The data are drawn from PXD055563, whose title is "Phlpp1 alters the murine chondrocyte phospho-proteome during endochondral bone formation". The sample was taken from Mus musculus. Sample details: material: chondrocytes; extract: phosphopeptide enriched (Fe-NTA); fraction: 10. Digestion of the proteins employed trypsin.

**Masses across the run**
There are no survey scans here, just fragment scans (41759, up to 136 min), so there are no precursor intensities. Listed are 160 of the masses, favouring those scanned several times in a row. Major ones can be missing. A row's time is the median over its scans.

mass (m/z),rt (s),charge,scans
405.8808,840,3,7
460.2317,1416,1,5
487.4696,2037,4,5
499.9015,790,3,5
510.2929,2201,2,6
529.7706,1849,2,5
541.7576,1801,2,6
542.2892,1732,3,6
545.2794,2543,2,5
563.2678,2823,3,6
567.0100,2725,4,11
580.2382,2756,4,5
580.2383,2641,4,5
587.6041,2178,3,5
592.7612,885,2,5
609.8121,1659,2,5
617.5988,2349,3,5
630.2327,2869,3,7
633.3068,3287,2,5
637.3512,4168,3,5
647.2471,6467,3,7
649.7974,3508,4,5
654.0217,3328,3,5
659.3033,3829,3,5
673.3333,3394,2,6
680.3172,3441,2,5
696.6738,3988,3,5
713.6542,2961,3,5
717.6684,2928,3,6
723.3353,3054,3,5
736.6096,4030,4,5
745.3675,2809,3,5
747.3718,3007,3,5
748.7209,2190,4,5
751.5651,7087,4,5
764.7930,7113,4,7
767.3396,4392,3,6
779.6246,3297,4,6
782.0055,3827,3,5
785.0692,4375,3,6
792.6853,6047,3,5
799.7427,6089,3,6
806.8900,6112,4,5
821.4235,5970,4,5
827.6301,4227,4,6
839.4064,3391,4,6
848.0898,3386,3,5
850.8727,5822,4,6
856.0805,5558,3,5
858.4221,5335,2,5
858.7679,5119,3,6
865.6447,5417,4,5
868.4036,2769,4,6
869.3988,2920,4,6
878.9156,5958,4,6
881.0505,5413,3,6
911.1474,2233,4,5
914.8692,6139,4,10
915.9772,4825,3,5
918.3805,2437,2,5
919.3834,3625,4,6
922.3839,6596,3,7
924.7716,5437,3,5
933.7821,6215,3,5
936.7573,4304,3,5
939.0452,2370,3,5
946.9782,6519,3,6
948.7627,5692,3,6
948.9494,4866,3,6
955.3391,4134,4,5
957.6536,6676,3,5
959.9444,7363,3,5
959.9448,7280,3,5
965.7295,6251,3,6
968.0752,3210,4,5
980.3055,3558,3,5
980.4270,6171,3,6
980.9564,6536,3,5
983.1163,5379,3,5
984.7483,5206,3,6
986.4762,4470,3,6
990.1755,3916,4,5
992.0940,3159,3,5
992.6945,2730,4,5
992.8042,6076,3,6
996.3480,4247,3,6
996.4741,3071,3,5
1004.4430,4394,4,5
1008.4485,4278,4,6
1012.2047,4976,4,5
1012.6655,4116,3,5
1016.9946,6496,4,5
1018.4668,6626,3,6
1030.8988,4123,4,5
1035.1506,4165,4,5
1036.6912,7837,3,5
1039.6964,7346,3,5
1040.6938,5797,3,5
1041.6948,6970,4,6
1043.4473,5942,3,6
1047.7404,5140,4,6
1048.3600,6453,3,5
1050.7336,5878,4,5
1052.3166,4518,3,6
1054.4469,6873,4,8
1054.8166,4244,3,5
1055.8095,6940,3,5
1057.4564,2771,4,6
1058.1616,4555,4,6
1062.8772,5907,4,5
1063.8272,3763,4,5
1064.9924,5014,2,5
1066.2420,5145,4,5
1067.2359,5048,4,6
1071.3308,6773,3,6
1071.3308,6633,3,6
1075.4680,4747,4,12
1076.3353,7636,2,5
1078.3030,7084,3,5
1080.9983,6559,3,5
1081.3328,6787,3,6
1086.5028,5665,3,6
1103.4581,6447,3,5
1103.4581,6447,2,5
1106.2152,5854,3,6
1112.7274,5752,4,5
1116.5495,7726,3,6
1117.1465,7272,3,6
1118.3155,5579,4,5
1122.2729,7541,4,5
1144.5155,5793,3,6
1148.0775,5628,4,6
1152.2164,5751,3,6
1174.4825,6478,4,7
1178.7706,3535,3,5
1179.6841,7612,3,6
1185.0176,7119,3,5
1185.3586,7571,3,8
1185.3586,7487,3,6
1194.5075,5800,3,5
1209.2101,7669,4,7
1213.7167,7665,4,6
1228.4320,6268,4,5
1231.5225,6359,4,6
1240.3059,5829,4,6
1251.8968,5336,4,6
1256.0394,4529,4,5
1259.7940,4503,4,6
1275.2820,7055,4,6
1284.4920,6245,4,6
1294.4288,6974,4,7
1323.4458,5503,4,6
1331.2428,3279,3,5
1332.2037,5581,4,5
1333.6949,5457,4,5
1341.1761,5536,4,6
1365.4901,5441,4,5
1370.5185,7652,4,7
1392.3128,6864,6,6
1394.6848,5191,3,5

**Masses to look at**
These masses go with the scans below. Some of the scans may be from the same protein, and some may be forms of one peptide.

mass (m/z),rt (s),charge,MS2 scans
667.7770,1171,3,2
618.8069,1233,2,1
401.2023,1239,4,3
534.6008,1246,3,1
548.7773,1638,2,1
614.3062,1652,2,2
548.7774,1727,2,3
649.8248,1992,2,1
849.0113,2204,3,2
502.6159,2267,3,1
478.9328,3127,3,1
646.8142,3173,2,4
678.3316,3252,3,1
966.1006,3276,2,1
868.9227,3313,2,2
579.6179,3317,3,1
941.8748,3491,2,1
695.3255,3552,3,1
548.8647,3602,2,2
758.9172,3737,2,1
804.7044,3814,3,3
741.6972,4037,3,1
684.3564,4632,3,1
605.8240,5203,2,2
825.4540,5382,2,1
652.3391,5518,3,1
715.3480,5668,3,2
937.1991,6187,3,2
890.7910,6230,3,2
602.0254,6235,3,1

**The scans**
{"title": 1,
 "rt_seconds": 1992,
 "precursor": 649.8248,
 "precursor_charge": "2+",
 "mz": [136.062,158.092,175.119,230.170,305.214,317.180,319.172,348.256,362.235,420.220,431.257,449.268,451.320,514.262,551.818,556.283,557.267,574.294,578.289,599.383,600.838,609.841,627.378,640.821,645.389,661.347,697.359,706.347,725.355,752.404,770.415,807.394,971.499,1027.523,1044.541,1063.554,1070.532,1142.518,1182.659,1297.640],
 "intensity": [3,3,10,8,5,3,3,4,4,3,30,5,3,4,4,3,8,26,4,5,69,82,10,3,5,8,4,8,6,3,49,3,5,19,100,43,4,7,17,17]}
Likeliest peptide: [+304.2071]-GS[+79.9663]PVPASSGR (prob. 0.99)
Annotation:
y1-NH3: 158.092
y1: 175.119
tag ion: 305.214
y3: 319.172
b1: 362.235
y9-H3PO4²⁺: 420.220
b2-H3PO4: 431.257
y6-H2O: 556.283
y6-NH3: 557.267
y6: 574.294
p-H3PO4²⁺: 600.838
b4-H3PO4: 627.378
p-H2O²⁺: 640.821
a4: 697.359
b4: 725.355
y8-H2O: 752.404
y8: 770.415

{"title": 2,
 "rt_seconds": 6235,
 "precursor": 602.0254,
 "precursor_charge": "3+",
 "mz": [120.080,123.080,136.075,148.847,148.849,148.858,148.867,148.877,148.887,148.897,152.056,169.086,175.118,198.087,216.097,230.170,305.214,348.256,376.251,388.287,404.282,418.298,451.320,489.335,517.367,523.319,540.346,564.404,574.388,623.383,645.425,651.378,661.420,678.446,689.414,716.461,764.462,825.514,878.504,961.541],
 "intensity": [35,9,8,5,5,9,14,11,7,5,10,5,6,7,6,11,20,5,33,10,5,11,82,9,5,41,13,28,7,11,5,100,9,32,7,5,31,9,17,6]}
Likeliest peptide: [+304.2071]-AFQINTFNLK[+304.2071] (prob. 0.99)
Annotation:
Imm-F: 120.080
internal-NT-H2O: 198.087
internal-NT: 216.097
tag ion: 305.214
a1: 348.256
b1: 376.251
y1: 451.320
b2: 523.319
y2: 564.404
a3: 623.383
b3: 651.378
y3-NH3: 661.420
y3: 678.446
b4: 764.462
y4: 825.514
b5: 878.504
b6-H2O: 961.541

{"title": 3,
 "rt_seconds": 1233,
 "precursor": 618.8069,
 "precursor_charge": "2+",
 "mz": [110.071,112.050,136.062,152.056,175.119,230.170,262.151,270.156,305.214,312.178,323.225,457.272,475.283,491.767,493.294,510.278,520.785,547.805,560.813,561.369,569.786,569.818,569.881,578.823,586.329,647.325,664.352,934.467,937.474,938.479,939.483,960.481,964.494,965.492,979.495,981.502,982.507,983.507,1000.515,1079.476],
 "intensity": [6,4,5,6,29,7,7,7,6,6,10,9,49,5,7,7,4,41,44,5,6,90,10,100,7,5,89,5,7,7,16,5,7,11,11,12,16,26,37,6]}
Likeliest peptide: [+304.2071]-TS[+79.9663]PGPTHR (prob. 0.90); else [+304.2071]-T[+79.9663]SPGPTHR (prob. 0.10)
Same sequence; the site is what is uncertain.
Annotation (best match):
Imm-H: 110.071
y1: 175.119
tag ion: 305.214
y2: 312.178
b2-H3PO4: 475.283
y4: 510.278
p-H3PO4²⁺: 569.818
y6-NH3: 647.325
y6: 664.352

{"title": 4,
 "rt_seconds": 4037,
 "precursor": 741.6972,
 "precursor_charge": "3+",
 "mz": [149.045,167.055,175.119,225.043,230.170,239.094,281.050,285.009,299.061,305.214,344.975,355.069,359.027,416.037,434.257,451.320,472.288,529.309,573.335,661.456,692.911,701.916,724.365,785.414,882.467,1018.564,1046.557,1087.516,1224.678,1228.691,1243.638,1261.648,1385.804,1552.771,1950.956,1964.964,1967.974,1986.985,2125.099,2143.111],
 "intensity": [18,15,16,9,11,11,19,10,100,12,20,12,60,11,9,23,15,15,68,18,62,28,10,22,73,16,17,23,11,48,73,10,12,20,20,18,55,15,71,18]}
Likeliest peptide: [+304.2071]-RFSTYSQS[+79.9663]PPDTPSLR (prob. 0.90)
Annotation:
y1: 175.119
tag ion: 305.214
y4: 472.288
y5: 573.335
y7: 785.414
y8: 882.467
a6: 1018.564
b6: 1046.557
b8-H3PO4: 1243.638
b11-H3PO4: 1552.771

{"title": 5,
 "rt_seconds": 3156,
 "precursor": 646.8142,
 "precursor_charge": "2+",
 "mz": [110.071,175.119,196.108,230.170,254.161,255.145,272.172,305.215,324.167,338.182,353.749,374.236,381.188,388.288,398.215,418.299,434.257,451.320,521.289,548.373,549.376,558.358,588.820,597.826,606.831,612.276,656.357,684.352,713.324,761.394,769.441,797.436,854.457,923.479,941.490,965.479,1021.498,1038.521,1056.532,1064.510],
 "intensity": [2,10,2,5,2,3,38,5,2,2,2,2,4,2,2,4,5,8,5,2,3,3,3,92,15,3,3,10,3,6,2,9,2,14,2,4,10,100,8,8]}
Likeliest peptide: [+304.2071]-ESYIGS[+79.9663]PR (prob. 0.99)
Annotation:
y1: 175.119
y2-H2O: 254.161
y2-NH3: 255.145
y2: 272.172
tag ion: 305.215
y4-H3PO4: 398.215
b1: 434.257
b2: 521.289
p-H3PO4²⁺: 597.826
a3: 656.357
b3: 684.352
y7-H3PO4: 761.394
a4: 769.441
b4: 797.436
b5: 854.457
b6-H3PO4: 923.479

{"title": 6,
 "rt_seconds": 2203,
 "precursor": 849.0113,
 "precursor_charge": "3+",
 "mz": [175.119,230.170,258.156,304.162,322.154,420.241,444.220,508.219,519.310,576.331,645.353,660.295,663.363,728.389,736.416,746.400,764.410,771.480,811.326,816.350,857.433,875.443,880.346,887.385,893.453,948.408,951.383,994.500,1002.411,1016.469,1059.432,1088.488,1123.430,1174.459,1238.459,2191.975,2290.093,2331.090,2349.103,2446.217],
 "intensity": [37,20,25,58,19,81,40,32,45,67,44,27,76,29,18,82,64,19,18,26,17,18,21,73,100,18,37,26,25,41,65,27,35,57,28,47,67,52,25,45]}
Likeliest peptide: [+304.2071]-DVGSTETSQDGDAS[+79.9663]SSEGEM[+15.9949]R (prob. 0.90); else [+304.2071]-DVGSTETSQDGDASSS[+79.9663]EGEM[+15.9949]R (prob. 0.05)
Same sequence; the site is what is uncertain.
Annotation (best match):
y1: 175.119
y2-CH4SO: 258.156
y2: 322.154
b1: 420.241
y4-CH4SO: 444.220
y4: 508.219
b2: 519.310
b3: 576.331
b4-H2O: 645.353
y6-CH4SO: 660.295
b4: 663.363
a5: 736.416
b5-H2O: 746.400
b5: 764.410
y7: 811.326
p-H3PO4³⁺: 816.350
b6-H2O: 875.443
y8-H3PO4: 880.346
b6: 893.453
y9-H3PO4: 951.383
b7: 994.500
y11-H3PO4: 1123.430
y12-H3PO4: 1238.459

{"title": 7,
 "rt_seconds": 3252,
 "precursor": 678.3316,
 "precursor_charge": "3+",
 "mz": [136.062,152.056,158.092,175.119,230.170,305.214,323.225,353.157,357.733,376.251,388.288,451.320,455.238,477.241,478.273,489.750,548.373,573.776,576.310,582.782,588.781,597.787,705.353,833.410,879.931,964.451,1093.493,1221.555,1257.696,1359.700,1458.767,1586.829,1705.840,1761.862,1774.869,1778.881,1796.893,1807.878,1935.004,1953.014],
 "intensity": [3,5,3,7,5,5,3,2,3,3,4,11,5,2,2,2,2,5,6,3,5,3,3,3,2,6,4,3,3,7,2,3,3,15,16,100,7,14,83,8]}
Likeliest peptide: [+304.2071]-ALS[+79.9663]RQEMQEVQSSR (prob. 0.90)
Annotation:
y1-NH3: 158.092
y1: 175.119
tag ion: 305.214
b4-H3PO4²⁺: 357.733
b1: 376.251
y4: 477.241
y5: 576.310
y6: 705.353
y7: 833.410
y8: 964.451
y9: 1093.493
y10: 1221.555
b9-H3PO4: 1359.700
b10-H3PO4: 1458.767
b11-H3PO4: 1586.829

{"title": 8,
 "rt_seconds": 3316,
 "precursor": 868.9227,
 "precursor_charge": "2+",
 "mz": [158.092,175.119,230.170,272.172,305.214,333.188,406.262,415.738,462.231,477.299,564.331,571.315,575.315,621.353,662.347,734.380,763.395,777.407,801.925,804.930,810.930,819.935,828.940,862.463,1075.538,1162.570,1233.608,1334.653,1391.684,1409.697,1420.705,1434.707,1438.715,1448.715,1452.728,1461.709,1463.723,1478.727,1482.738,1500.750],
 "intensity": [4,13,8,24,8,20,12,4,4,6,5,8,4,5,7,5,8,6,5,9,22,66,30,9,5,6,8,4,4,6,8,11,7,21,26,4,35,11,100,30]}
Likeliest peptide: [+304.2071]-TASGSS[+79.9663]VTSLEGTR (prob. 0.50); else [+304.2071]-TASGS[+79.9663]SVTSLEGTR (prob. 0.45)
Same sequence; the site is what is uncertain.
Annotation (best match):
y1-NH3: 158.092
y1: 175.119
tag ion: 305.214
y3: 333.188
b1: 406.262
y4: 462.231
b2: 477.299
b3: 564.331
y5: 575.315
b4: 621.353
y6: 662.347
y7: 763.395
b6-H3PO4: 777.407
p-H3PO4²⁺: 819.935
y8: 862.463
y11-H3PO4: 1075.538
y12-H3PO4: 1162.570
y13-H3PO4: 1233.608

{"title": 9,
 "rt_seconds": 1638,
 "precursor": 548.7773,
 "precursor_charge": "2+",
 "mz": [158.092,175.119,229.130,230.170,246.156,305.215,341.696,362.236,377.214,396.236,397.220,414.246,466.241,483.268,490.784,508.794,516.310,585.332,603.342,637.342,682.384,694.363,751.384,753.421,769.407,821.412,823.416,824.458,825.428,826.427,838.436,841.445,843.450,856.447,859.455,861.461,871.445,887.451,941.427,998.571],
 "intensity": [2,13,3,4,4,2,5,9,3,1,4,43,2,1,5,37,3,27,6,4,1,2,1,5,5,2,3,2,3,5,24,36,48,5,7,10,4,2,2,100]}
Likeliest peptide: [+304.2071]-GPGS[+79.9663]PAAR (prob. 0.99)
Annotation:
y1-NH3: 158.092
y1: 175.119
y2-NH3: 229.130
y2: 246.156
tag ion: 305.215
b1: 362.236
y4-H2O: 396.236
y4-NH3: 397.220
y4: 414.246
y5-H3PO4: 483.268
b3: 516.310
b4-H3PO4: 585.332
y7-H3PO4: 637.342
b5-H3PO4: 682.384
b6-H3PO4: 753.421
b7-H3PO4: 824.458

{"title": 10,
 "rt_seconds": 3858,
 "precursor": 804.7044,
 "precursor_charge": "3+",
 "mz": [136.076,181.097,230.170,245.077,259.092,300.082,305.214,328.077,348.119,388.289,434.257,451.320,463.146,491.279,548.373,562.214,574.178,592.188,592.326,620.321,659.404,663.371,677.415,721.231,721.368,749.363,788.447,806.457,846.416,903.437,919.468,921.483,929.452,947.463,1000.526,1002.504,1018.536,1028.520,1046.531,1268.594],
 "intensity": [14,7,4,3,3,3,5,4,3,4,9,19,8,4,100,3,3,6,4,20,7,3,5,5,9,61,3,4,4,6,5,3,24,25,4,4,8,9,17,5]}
Likeliest peptide: [+304.2071]-EGEEPTVYS[+79.9663]DDEEPK[+304.2071] (prob. 0.98)
Annotation:
Imm-Y: 136.076
internal-DE: 245.077
internal-EE: 259.092
tag ion: 305.214
b1: 434.257
y1: 451.320
b2: 491.279
y2: 548.373
a3: 592.326
b3: 620.321
y3-H2O: 659.404
y3: 677.415
a4: 721.368
b4: 749.363
y4-H2O: 788.447
y4: 806.457
b5: 846.416
a6: 919.468
y5: 921.483
b6-H2O: 929.452
b6: 947.463
a7: 1018.536
b7-H2O: 1028.520
b7: 1046.531
y8-H3PO4: 1268.594

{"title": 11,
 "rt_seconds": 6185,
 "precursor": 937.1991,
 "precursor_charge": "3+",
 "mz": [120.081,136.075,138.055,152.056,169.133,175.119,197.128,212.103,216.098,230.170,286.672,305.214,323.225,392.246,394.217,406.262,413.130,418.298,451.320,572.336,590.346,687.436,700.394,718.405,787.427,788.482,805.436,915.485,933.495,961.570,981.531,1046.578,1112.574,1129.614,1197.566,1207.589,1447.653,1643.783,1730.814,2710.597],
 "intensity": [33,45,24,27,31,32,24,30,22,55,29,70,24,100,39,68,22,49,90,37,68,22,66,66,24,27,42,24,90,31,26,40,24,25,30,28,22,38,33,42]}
Likeliest peptide: [+304.2071]-TPLATIADQQQLQLS[+79.9663]PLK[+304.2071]R (prob. 0.50); else [+304.2071]-TPLAT[+79.9663]IADQQQLQLSPLK[+304.2071]R (prob. 0.10); else something else (prob. 0.40)
Same sequence; the site is what is uncertain.
Annotation (best match):
y1: 175.119
tag ion: 305.214
b1: 406.262
b4: 687.436
b5: 788.482

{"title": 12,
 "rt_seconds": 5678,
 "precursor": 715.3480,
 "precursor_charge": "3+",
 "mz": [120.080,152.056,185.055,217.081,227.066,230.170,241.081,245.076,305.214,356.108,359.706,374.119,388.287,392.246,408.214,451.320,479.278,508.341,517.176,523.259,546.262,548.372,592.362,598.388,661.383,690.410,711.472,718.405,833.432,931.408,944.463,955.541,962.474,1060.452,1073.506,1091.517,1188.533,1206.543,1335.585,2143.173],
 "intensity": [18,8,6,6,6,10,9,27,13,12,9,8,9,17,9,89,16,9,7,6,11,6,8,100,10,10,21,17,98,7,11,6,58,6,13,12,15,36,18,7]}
Likeliest peptide: [+304.2071]-AEHHQDS[+79.9663]EDLFK[+304.2071] (prob. 0.75); else something else (prob. 0.25)
Annotation:
Imm-F: 120.080
tag ion: 305.214
y1: 451.320
b7-H3PO4²⁺: 546.262
y2: 598.388
y3: 711.472
y5: 955.541
b7-H3PO4: 1091.517
b9-H3PO4: 1335.585

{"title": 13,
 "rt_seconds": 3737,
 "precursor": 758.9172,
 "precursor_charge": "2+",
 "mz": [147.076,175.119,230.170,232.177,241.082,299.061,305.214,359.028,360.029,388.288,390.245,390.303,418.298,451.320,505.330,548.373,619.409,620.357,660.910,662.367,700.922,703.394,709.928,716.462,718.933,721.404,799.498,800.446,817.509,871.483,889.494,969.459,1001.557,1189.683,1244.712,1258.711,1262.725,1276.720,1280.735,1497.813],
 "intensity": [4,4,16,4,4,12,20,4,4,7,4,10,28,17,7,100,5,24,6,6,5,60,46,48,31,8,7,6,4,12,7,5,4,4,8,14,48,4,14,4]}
Likeliest peptide: [+304.2071]-LSDT[+79.9663]PAPK[+304.2071] (prob. 0.99)
Annotation:
tag ion: 305.214
a1: 390.303
b1: 418.298
y1: 451.320
b2: 505.330
y2: 548.373
y3: 619.409
b3: 620.357
b4-H3PO4: 703.394
p-H3PO4²⁺: 709.928
y4: 716.462
y5-H3PO4: 799.498
b5-H3PO4: 800.446
b6-H3PO4: 871.483
b6: 969.459
y7-H3PO4: 1001.557

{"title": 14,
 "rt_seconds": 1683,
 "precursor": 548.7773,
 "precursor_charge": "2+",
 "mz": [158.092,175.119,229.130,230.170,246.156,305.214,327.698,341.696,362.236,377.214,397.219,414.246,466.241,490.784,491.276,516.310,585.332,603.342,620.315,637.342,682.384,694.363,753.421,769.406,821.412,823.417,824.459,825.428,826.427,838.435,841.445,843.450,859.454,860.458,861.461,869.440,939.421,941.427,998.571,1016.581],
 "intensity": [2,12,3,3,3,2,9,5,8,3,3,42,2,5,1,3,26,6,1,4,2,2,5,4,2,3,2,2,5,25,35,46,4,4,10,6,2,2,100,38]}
The same precursor as scan 9. The peaks in common include scan 9's b1, b3, y1, y2 and y4.
Likeliest peptide: [+304.2071]-GPGS[+79.9663]PAAR (prob. 0.99)
Annotation:
y1-NH3: 158.092
y1: 175.119
y2-NH3: 229.130
y2: 246.156
tag ion: 305.214
b1: 362.236
y4-NH3: 397.219
y4: 414.246
b3: 516.310
b4-H3PO4: 585.332
y7-H3PO4: 637.342
b5-H3PO4: 682.384
b6-H3PO4: 753.421
b7-H3PO4: 824.459

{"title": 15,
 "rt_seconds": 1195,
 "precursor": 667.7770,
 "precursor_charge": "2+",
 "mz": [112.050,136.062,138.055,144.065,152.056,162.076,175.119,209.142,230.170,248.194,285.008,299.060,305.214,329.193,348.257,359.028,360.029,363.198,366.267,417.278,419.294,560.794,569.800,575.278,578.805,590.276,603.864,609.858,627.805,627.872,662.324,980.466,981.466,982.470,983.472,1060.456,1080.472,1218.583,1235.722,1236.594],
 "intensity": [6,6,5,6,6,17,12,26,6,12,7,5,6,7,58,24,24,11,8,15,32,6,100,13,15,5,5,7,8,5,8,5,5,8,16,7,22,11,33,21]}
Likeliest peptide: [+304.2071]-S[+79.9663]HTS[+79.9663]EGPR (prob. 0.50); else [+304.2071]-S[+79.9663]HT[+79.9663]SEGPR (prob. 0.25); else [+304.2071]-SHT[+79.9663]S[+79.9663]EGPR (prob. 0.10)
Same sequence; the site is what is uncertain.
Annotation (best match):
y1: 175.119
tag ion: 305.214
y3: 329.193

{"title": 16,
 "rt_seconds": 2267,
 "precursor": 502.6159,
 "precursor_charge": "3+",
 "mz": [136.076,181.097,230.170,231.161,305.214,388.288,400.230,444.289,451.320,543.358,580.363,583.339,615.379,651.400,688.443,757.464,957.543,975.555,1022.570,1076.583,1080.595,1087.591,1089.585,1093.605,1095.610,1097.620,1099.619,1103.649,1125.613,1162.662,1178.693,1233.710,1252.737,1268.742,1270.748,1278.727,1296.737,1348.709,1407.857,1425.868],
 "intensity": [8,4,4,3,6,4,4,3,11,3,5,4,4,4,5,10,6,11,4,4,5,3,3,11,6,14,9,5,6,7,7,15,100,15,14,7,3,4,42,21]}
Likeliest peptide: [+304.2071]-RVQS[+79.9663]AEK[+304.2071] (prob. 0.90)
Annotation:
b1²⁺: 231.161
tag ion: 305.214
y1: 451.320
b2-NH3: 543.358
y2: 580.363
y3: 651.400
b3: 688.443
b4-H3PO4: 757.464
b6-H3PO4: 957.543

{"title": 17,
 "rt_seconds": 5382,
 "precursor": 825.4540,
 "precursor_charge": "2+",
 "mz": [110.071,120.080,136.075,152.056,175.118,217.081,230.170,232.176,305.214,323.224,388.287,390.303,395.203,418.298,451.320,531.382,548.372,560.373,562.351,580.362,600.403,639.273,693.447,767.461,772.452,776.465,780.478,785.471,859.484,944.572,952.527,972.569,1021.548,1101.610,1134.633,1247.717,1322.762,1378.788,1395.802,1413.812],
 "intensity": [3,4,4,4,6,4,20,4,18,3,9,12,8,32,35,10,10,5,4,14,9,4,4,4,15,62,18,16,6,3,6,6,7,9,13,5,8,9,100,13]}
Likeliest peptide: [+304.2071]-LLS[+79.9663]GDSIEK[+304.2071] (prob. 0.99)
Annotation:
tag ion: 305.214
a1: 390.303
b1: 418.298
y1: 451.320
b2: 531.382
y2-H2O: 562.351
y2: 580.362
b3-H3PO4: 600.403
y3: 693.447
b5-H3PO4: 772.452
p-H3PO4²⁺: 776.465
y4: 780.478
b6-H3PO4: 859.484
y6: 952.527
b7-H3PO4: 972.569
y7-H3PO4: 1021.548
b8-H3PO4: 1101.610
y8-H3PO4: 1134.633

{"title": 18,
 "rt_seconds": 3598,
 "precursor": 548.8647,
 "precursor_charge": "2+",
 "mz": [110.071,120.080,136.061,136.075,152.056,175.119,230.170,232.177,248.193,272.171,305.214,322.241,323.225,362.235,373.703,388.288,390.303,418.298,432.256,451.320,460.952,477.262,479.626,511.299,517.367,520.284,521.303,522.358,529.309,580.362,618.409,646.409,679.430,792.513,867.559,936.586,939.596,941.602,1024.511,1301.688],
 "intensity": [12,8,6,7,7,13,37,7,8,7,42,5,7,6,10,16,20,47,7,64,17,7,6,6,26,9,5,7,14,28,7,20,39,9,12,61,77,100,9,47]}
Likeliest peptide: no confident match

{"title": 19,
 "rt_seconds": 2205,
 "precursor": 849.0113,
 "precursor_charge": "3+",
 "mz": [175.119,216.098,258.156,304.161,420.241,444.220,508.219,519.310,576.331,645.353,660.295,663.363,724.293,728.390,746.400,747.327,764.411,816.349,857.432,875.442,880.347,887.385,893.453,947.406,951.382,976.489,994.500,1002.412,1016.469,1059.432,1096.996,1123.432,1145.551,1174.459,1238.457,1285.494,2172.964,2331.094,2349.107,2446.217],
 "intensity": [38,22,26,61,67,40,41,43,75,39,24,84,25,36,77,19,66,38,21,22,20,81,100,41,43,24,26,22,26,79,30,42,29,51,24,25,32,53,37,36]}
The same precursor as scan 6 and at about the same time. A modification may sit on another residue here, which would move the fragments between the two sites. Recurring here: that scan's b2, b3, b4, b5, b6, b7, y1 and y4.
Likeliest peptide: [+304.2071]-DVGSTETSQDGDASS[+79.9663]SEGEM[+15.9949]R (prob. 0.55); else [+304.2071]-DVGSTETSQDGDAS[+79.9663]SSEGEM[+15.9949]R (prob. 0.40)
Same sequence; the site is what is uncertain.
Annotation (best match):
y1: 175.119
internal-SQ: 216.098
y2-CH4SO: 258.156
b1: 420.241
y4-CH4SO: 444.220
y4: 508.219
b2: 519.310
b3: 576.331
b4-H2O: 645.353
y6-CH4SO: 660.295
b4: 663.363
y6: 724.293
b5-H2O: 746.400
b5: 764.411
p-H3PO4³⁺: 816.349
b6-H2O: 875.442
y8-H3PO4: 880.347
b6: 893.453
y9-H3PO4: 951.382
b7-H2O: 976.489
b7: 994.500
y11-H3PO4: 1123.432
y12-H3PO4: 1238.457

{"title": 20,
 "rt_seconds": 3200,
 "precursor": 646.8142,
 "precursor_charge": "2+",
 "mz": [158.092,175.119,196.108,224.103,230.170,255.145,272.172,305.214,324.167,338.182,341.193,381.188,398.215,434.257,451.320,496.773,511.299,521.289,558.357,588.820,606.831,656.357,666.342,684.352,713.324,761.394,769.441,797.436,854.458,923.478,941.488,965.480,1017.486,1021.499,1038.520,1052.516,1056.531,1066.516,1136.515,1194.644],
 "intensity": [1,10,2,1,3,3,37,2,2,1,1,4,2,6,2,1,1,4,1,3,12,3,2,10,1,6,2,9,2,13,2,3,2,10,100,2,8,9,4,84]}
Same precursor as scan 5. The peaks in common include scan 5's b1, b2, b3, b4, b5, y1 and y2.
Likeliest peptide: [+304.2071]-ESYIGS[+79.9663]PR (prob. 0.99)
Annotation:
y1-NH3: 158.092
y1: 175.119
y2-NH3: 255.145
y2: 272.172
tag ion: 305.214
y3-H3PO4: 341.193
y4-H3PO4: 398.215
b1: 434.257
y5-H3PO4: 511.299
b2: 521.289
a3: 656.357
b3-H2O: 666.342
b3: 684.352
y7-H3PO4: 761.394
a4: 769.441
b4: 797.436
b5: 854.458
b6-H3PO4: 923.478

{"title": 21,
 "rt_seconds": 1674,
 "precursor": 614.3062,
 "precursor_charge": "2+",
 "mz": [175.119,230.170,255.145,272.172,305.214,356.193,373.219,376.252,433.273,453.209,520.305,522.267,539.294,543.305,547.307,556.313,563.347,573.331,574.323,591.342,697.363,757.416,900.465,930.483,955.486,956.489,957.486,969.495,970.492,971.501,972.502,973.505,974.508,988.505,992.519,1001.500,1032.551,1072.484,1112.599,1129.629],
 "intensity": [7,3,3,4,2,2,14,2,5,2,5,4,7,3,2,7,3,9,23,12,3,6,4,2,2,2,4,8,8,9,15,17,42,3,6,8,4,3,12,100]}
Likeliest peptide: [+304.2071]-QSAPS[+79.9663]PTR (prob. 0.70); else something else (prob. 0.30)
Annotation:
y1: 175.119
tag ion: 305.214
y3-NH3: 356.193
y3: 373.219
b1: 433.273
b2: 520.305
y5-H3PO4: 539.294
a3: 563.347
b3-H2O: 573.331
b3: 591.342
y7-H3PO4: 697.363
b5-H3PO4: 757.416

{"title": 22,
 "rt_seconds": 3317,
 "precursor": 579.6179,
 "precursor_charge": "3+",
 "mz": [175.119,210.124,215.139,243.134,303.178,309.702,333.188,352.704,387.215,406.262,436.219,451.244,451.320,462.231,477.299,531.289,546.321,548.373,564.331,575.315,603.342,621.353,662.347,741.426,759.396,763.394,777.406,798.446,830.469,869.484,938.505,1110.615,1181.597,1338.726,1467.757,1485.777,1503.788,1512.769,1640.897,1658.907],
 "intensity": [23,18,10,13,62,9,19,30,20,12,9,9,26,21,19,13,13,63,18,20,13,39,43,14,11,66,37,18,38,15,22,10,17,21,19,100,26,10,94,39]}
Likeliest peptide: [+304.2071]-TASGS[+79.9663]SVTSLEGTR (prob. 0.55); else [+304.2071]-TASGSS[+79.9663]VTSLEGTR (prob. 0.40)
Same sequence; the site is what is uncertain.
Annotation (best match):
y1: 175.119
y3: 333.188
b1: 406.262
y4: 462.231
b2: 477.299
b3-H2O: 546.321
b3: 564.331
y5: 575.315
b4-H2O: 603.342
b4: 621.353
y6: 662.347
y7: 763.394
b6-H3PO4: 777.406

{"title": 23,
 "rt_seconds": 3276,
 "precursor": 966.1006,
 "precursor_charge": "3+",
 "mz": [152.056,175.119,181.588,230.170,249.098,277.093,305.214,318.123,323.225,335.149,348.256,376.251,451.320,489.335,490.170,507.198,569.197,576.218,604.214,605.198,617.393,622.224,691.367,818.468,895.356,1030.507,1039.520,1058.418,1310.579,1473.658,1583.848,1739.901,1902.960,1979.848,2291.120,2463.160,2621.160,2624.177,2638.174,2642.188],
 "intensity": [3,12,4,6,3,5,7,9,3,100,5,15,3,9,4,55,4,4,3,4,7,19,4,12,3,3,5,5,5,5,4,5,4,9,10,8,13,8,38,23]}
Likeliest peptide: [+304.2071]-ALQSNPSERENVQY[+79.9663]SSVN[+0.9840]GDC[+57.0215]R picked at isotope +1 (prob. 0.90)
Annotation:
y1: 175.119
tag ion: 305.214
y2-NH3: 318.123
y2: 335.149
a1: 348.256
b1: 376.251
b2: 489.335
y4-NH3: 490.170
y4: 507.198
y5-H2O: 604.214
y5-NH3: 605.198
b3: 617.393
y5: 622.224
b5: 818.468
y8: 895.356
b13-H2O: 1739.901

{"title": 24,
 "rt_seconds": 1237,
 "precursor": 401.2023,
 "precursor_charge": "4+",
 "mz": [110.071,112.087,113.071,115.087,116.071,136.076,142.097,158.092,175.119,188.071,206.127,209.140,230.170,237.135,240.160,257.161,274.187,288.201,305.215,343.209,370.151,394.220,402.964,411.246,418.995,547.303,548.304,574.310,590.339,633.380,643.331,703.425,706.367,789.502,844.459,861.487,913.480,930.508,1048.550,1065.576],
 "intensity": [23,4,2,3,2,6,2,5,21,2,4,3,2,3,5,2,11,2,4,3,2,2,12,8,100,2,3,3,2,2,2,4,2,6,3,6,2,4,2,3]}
Likeliest peptide: [+304.2071]-RREDS[+79.9663]YHVR (prob. 0.99)
Annotation:
Imm-H: 110.071
Imm-R-NH3: 112.087
Imm-Y: 136.076
y1-NH3: 158.092
y1: 175.119
y3²⁺: 206.127
y2-NH3: 257.161
y2: 274.187
tag ion: 305.215
y3-NH3: 394.220
y3: 411.246
y4: 574.310
y5-H3PO4: 643.331
b4-NH3: 844.459
b4: 861.487
b5-H3PO4: 930.508

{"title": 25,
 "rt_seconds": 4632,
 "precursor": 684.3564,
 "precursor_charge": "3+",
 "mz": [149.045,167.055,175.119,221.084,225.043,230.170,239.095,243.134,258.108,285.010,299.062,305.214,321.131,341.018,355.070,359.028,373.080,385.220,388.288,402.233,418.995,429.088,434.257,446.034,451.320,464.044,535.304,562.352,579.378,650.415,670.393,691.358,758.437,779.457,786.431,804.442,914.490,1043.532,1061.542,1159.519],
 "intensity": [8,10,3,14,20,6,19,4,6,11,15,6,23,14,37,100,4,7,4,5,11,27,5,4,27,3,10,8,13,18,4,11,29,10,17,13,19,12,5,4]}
Likeliest peptide: [+304.2071]-ETS[+79.9663]SLQELEAQK[+304.2071] (prob. 0.55); else [+304.2071]-ETSS[+79.9663]LQELEAQK[+304.2071] (prob. 0.45)
Same sequence; the site is what is uncertain.
Annotation (best match):
tag ion: 305.214
b1: 434.257
y1: 451.320
b2: 535.304
y2-NH3: 562.352
y2: 579.378
y3: 650.415
b4-H3PO4: 691.358
y4: 779.457
b5-H3PO4: 804.442
b7-H3PO4: 1061.542
b7: 1159.519

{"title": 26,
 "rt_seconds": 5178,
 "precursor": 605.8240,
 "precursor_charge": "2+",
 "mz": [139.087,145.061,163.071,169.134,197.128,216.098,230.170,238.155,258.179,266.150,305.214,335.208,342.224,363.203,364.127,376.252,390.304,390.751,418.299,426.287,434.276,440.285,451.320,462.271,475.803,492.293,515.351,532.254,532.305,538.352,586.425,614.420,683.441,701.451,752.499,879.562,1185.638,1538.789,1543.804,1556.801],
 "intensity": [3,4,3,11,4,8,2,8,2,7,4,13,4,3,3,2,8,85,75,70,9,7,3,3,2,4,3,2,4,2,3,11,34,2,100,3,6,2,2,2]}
Likeliest peptide: [+304.2071]-LPVS[+79.9663]PVAGS (prob. 0.99)
Annotation:
y2-H2O: 145.061
y2: 163.071
y3-H2O: 216.098
tag ion: 305.214
internal-PVS[+79.9663]: 364.127
a1: 390.304
b1: 418.299
b2: 515.351
a3: 586.425
b3: 614.420
b4-H3PO4: 683.441
b6-H3PO4: 879.562

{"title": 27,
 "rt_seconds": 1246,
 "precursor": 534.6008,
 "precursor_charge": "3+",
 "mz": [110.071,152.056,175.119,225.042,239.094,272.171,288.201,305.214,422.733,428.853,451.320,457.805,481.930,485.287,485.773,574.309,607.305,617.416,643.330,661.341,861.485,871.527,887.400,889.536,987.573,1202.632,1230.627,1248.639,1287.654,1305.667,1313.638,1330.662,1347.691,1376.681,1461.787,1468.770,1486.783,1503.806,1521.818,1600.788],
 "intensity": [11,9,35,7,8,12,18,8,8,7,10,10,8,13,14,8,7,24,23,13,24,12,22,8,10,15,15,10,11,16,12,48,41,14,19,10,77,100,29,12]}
Same neutral mass as scan 24, in a different charge state and at about the same time. The peaks in common include that scan's b4, y1 and y4.
Likeliest peptide: [+304.2071]-RREDS[+79.9663]YHVR (prob. 0.99)
Annotation:
Imm-H: 110.071
y1: 175.119
tag ion: 305.214
b4-NH3²⁺: 422.733
y4: 574.309
b2: 617.416
y5-H3PO4: 643.330
b4: 861.485
y7-H3PO4: 887.400
b7-H3PO4: 1230.627

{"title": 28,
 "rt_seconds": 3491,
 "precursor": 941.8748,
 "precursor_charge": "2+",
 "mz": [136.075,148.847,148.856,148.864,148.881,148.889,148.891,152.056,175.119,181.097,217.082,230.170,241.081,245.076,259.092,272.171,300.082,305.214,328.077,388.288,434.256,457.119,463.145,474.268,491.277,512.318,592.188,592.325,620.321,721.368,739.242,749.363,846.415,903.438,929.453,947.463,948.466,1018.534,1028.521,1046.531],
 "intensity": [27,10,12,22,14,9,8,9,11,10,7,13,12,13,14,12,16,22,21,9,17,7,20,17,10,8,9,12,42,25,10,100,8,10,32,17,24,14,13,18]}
Compared with scan 10, this peptide measures about 529.36 Da lighter. Shared peaks include that scan's b1, b2, b3, b4, b5, b6 and b7.
Likeliest peptide: [+304.2071]-EGEEPTVYS[+79.9663]DDEE (prob. 0.95)
Annotation:
Imm-Y: 136.075
internal-DE-CO: 217.082
internal-DE: 245.076
y2-H2O: 259.092
tag ion: 305.214
b1: 434.256
b2: 491.277
a3: 592.325
b3: 620.321
a4: 721.368
y6-H3PO4: 739.242
b4: 749.363
b5: 846.415
b6-H2O: 929.453
b6: 947.463
a7: 1018.534
b7-H2O: 1028.521
b7: 1046.531

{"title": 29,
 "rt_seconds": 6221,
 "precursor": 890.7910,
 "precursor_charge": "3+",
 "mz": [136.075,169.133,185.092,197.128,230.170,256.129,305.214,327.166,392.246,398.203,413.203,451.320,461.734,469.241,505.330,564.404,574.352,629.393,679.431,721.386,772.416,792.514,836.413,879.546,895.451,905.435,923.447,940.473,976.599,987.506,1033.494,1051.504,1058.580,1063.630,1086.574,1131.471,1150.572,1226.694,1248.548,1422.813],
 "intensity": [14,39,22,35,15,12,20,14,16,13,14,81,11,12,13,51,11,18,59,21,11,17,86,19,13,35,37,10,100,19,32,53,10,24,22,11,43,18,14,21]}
Likeliest peptide: [+304.2071]-SLS[+79.9663]M[+15.9949]DSQVPVYSPSIDLK[+304.2071] (prob. 0.95)
Annotation:
Imm-Y: 136.075
internal-VP-CO: 169.133
internal-SP: 185.092
internal-VP: 197.128
tag ion: 305.214
b1: 392.246
internal-PSID: 413.203
y1: 451.320
b2: 505.330
y2: 564.404
b3-H3PO4: 574.352
y3: 679.431
b4-H3PO4: 721.386
y4: 792.514
b5-H3PO4: 836.413
y5: 879.546
b6-H3PO4: 923.447
y6: 976.599
b7-H3PO4: 1051.504
y7: 1063.630
b7-H2O: 1131.471
b8-H3PO4: 1150.572
y8: 1226.694
b8: 1248.548
y10: 1422.813

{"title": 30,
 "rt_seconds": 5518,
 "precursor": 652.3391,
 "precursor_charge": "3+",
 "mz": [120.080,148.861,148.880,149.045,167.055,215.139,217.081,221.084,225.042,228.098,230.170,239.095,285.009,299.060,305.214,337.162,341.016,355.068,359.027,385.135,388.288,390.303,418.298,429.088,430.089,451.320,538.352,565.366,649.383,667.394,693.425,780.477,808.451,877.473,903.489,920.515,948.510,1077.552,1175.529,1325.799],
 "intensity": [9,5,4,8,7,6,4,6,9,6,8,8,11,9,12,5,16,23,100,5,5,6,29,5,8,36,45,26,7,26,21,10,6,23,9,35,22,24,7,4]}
Likeliest peptide: [+304.2071]-IFQDS[+79.9663]AELESK[+304.2071] (prob. 0.99)
Annotation:
Imm-F: 120.080
internal-ES: 217.081
tag ion: 305.214
a1: 390.303
b1: 418.298
y1: 451.320
y2: 538.352
b2: 565.366
y3-H2O: 649.383
y3: 667.394
b3: 693.425
y4: 780.477
b4: 808.451
b5-H3PO4: 877.473
b6-H3PO4: 948.510
b7-H3PO4: 1077.552
b7: 1175.529

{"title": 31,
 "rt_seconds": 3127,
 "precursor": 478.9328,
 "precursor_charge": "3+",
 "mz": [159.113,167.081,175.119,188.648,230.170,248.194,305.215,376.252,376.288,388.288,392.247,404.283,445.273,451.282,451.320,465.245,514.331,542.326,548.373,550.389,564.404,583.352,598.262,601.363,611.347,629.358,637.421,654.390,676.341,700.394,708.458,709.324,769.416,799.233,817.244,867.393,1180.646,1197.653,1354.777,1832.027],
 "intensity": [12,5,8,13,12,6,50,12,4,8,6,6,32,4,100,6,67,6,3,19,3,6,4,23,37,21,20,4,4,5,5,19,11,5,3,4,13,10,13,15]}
Likeliest peptide: [+304.2071]-AS[+79.9663]PSASVK[+304.2071] (prob. 0.99)
Annotation:
tag ion: 305.215
b1: 376.252
b2-H3PO4: 445.273
y1: 451.320
b3-H3PO4: 542.326
y2: 550.389
b4-H3PO4: 629.358
y3: 637.421
b5-H3PO4: 700.394
y4: 708.458
b4-H2O: 709.324
b6-H2O: 867.393

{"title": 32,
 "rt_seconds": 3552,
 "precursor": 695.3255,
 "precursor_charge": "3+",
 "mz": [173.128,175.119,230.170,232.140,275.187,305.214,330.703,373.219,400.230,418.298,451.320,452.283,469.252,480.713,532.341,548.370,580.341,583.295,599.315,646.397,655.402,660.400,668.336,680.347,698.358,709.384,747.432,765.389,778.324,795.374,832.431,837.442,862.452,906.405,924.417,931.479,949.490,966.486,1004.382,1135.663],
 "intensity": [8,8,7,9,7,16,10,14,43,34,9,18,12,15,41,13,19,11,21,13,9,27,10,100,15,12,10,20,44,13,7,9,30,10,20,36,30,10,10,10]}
Likeliest peptide: [+304.2071]-LNQSDSIEDPNS[+79.9663]PAGR (prob. 0.99)
Annotation:
y1: 175.119
y2: 232.140
tag ion: 305.214
y4: 400.230
b1: 418.298
y5-H3PO4: 469.252
b2: 532.341
y6-H3PO4: 583.295
b3: 660.400
y7-H3PO4: 680.347
b4: 747.432
y7: 778.324
y8-H3PO4: 795.374
b5: 862.452
y9-H3PO4: 924.417
b6-H2O: 931.479
b6: 949.490
y9-H2O: 1004.382

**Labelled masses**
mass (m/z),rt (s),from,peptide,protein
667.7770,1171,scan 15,[+304.2071]-S[+79.9663]HTS[+79.9663]EGPR (site uncertain),Ndrg1
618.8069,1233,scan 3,[+304.2071]-TS[+79.9663]PGPTHR (site uncertain),Kank1
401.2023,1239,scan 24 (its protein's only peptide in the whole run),[+304.2071]-RREDS[+79.9663]YHVR,Secretory carrier-associated membrane protein (B2M0S2) (rests on one peptide)
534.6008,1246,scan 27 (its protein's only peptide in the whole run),[+304.2071]-RREDS[+79.9663]YHVR,Secretory carrier-associated membrane protein (B2M0S2) (rests on one peptide)
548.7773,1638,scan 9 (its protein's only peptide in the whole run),[+304.2071]-GPGS[+79.9663]PAAR,Jmy (rests on one peptide)
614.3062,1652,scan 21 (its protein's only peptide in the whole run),[+304.2071]-QSAPS[+79.9663]PTR (uncertain),"Rapgef1, if the peptide is right (rests on one peptide)"
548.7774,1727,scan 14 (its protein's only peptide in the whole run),[+304.2071]-GPGS[+79.9663]PAAR,Jmy (rests on one peptide)
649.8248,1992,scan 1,[+304.2071]-GS[+79.9663]PVPASSGR,Rps6ka4
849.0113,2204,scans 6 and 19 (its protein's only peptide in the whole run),[+304.2071]-DVGSTETSQDGDAS[+79.9663]SSEGEM[+15.9949]R (site uncertain),Phf23 (rests on one peptide)
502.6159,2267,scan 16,[+304.2071]-RVQS[+79.9663]AEK[+304.2071],Mast2 (or a close relative)
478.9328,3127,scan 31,[+304.2071]-AS[+79.9663]PSASVK[+304.2071],Zbtb21
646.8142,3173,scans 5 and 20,[+304.2071]-ESYIGS[+79.9663]PR,Sun2
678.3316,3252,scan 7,[+304.2071]-ALS[+79.9663]RQEMQEVQSSR,Hnrnpa2b1
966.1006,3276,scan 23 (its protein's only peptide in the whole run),[+304.2071]-ALQSNPSERENVQY[+79.9663]SSVN[+0.9840]GDC[+57.0215]R picked at isotope +1,Pvr (rests on one peptide)
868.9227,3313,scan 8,[+304.2071]-TASGSS[+79.9663]VTSLEGTR (site uncertain),Ndrg1
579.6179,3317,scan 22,[+304.2071]-TASGS[+79.9663]SVTSLEGTR (site uncertain),Ndrg1
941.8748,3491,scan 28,[+304.2071]-EGEEPTVYS[+79.9663]DDEE,Pgrmc1
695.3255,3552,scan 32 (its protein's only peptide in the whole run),[+304.2071]-LNQSDSIEDPNS[+79.9663]PAGR,Hook3 (rests on one peptide)
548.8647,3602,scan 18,no label,-
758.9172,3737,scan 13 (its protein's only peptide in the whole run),[+304.2071]-LSDT[+79.9663]PAPK[+304.2071],Ino80e (rests on one peptide)
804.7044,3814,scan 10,[+304.2071]-EGEEPTVYS[+79.9663]DDEEPK[+304.2071],Pgrmc1
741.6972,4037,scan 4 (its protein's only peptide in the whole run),[+304.2071]-RFSTYSQS[+79.9663]PPDTPSLR,Ripor1 (rests on one peptide)
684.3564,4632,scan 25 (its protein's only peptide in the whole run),[+304.2071]-ETS[+79.9663]SLQELEAQK[+304.2071] (site uncertain),Eps15l1 (rests on one peptide)
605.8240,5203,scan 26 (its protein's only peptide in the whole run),[+304.2071]-LPVS[+79.9663]PVAGS,Rrp9 (rests on one peptide)
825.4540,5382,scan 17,[+304.2071]-LLS[+79.9663]GDSIEK[+304.2071],Mast2
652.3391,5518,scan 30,[+304.2071]-IFQDS[+79.9663]AELESK[+304.2071],Rrm2
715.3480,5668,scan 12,[+304.2071]-AEHHQDS[+79.9663]EDLFK[+304.2071] (uncertain),"Sun2, if the peptide is right"
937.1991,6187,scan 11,[+304.2071]-TPLATIADQQQLQLS[+79.9663]PLK[+304.2071]R (only a guess),"Rrm2, if the peptide is right"
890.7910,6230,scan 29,[+304.2071]-SLS[+79.9663]M[+15.9949]DSQVPVYSPSIDLK[+304.2071],Zbtb21
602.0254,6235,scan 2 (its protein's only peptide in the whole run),[+304.2071]-AFQINTFNLK[+304.2071],Lamp2 (rests on one peptide)

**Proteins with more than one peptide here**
- Scans 8, 15 and 22: 2 peptides of Protein NDRG1 (Ndrg1, Q62433). These scans cover residues 328-341 and 344-351 of its 394 residues.
- Scans 10 and 28: 2 peptides of Membrane-associated progesterone receptor component 1 (Pgrmc1, O55022). These scans cover residues 173-187 of its 195 residues.
- Scans 16 and 17: 2 peptides of Microtubule-associated serine/threonine-protein kinase 2 (Mast2, Q60592). These scans cover residues 968-976 and 1342-1348 of its 1734 residues. 1 of the peptides could also come from a close relative.
- Scans 29 and 31: 2 peptides of Zinc finger and BTB domain containing 21 (Zbtb21, E9Q444). These scans cover residues 204-211 and 371-388 of its 1094 residues.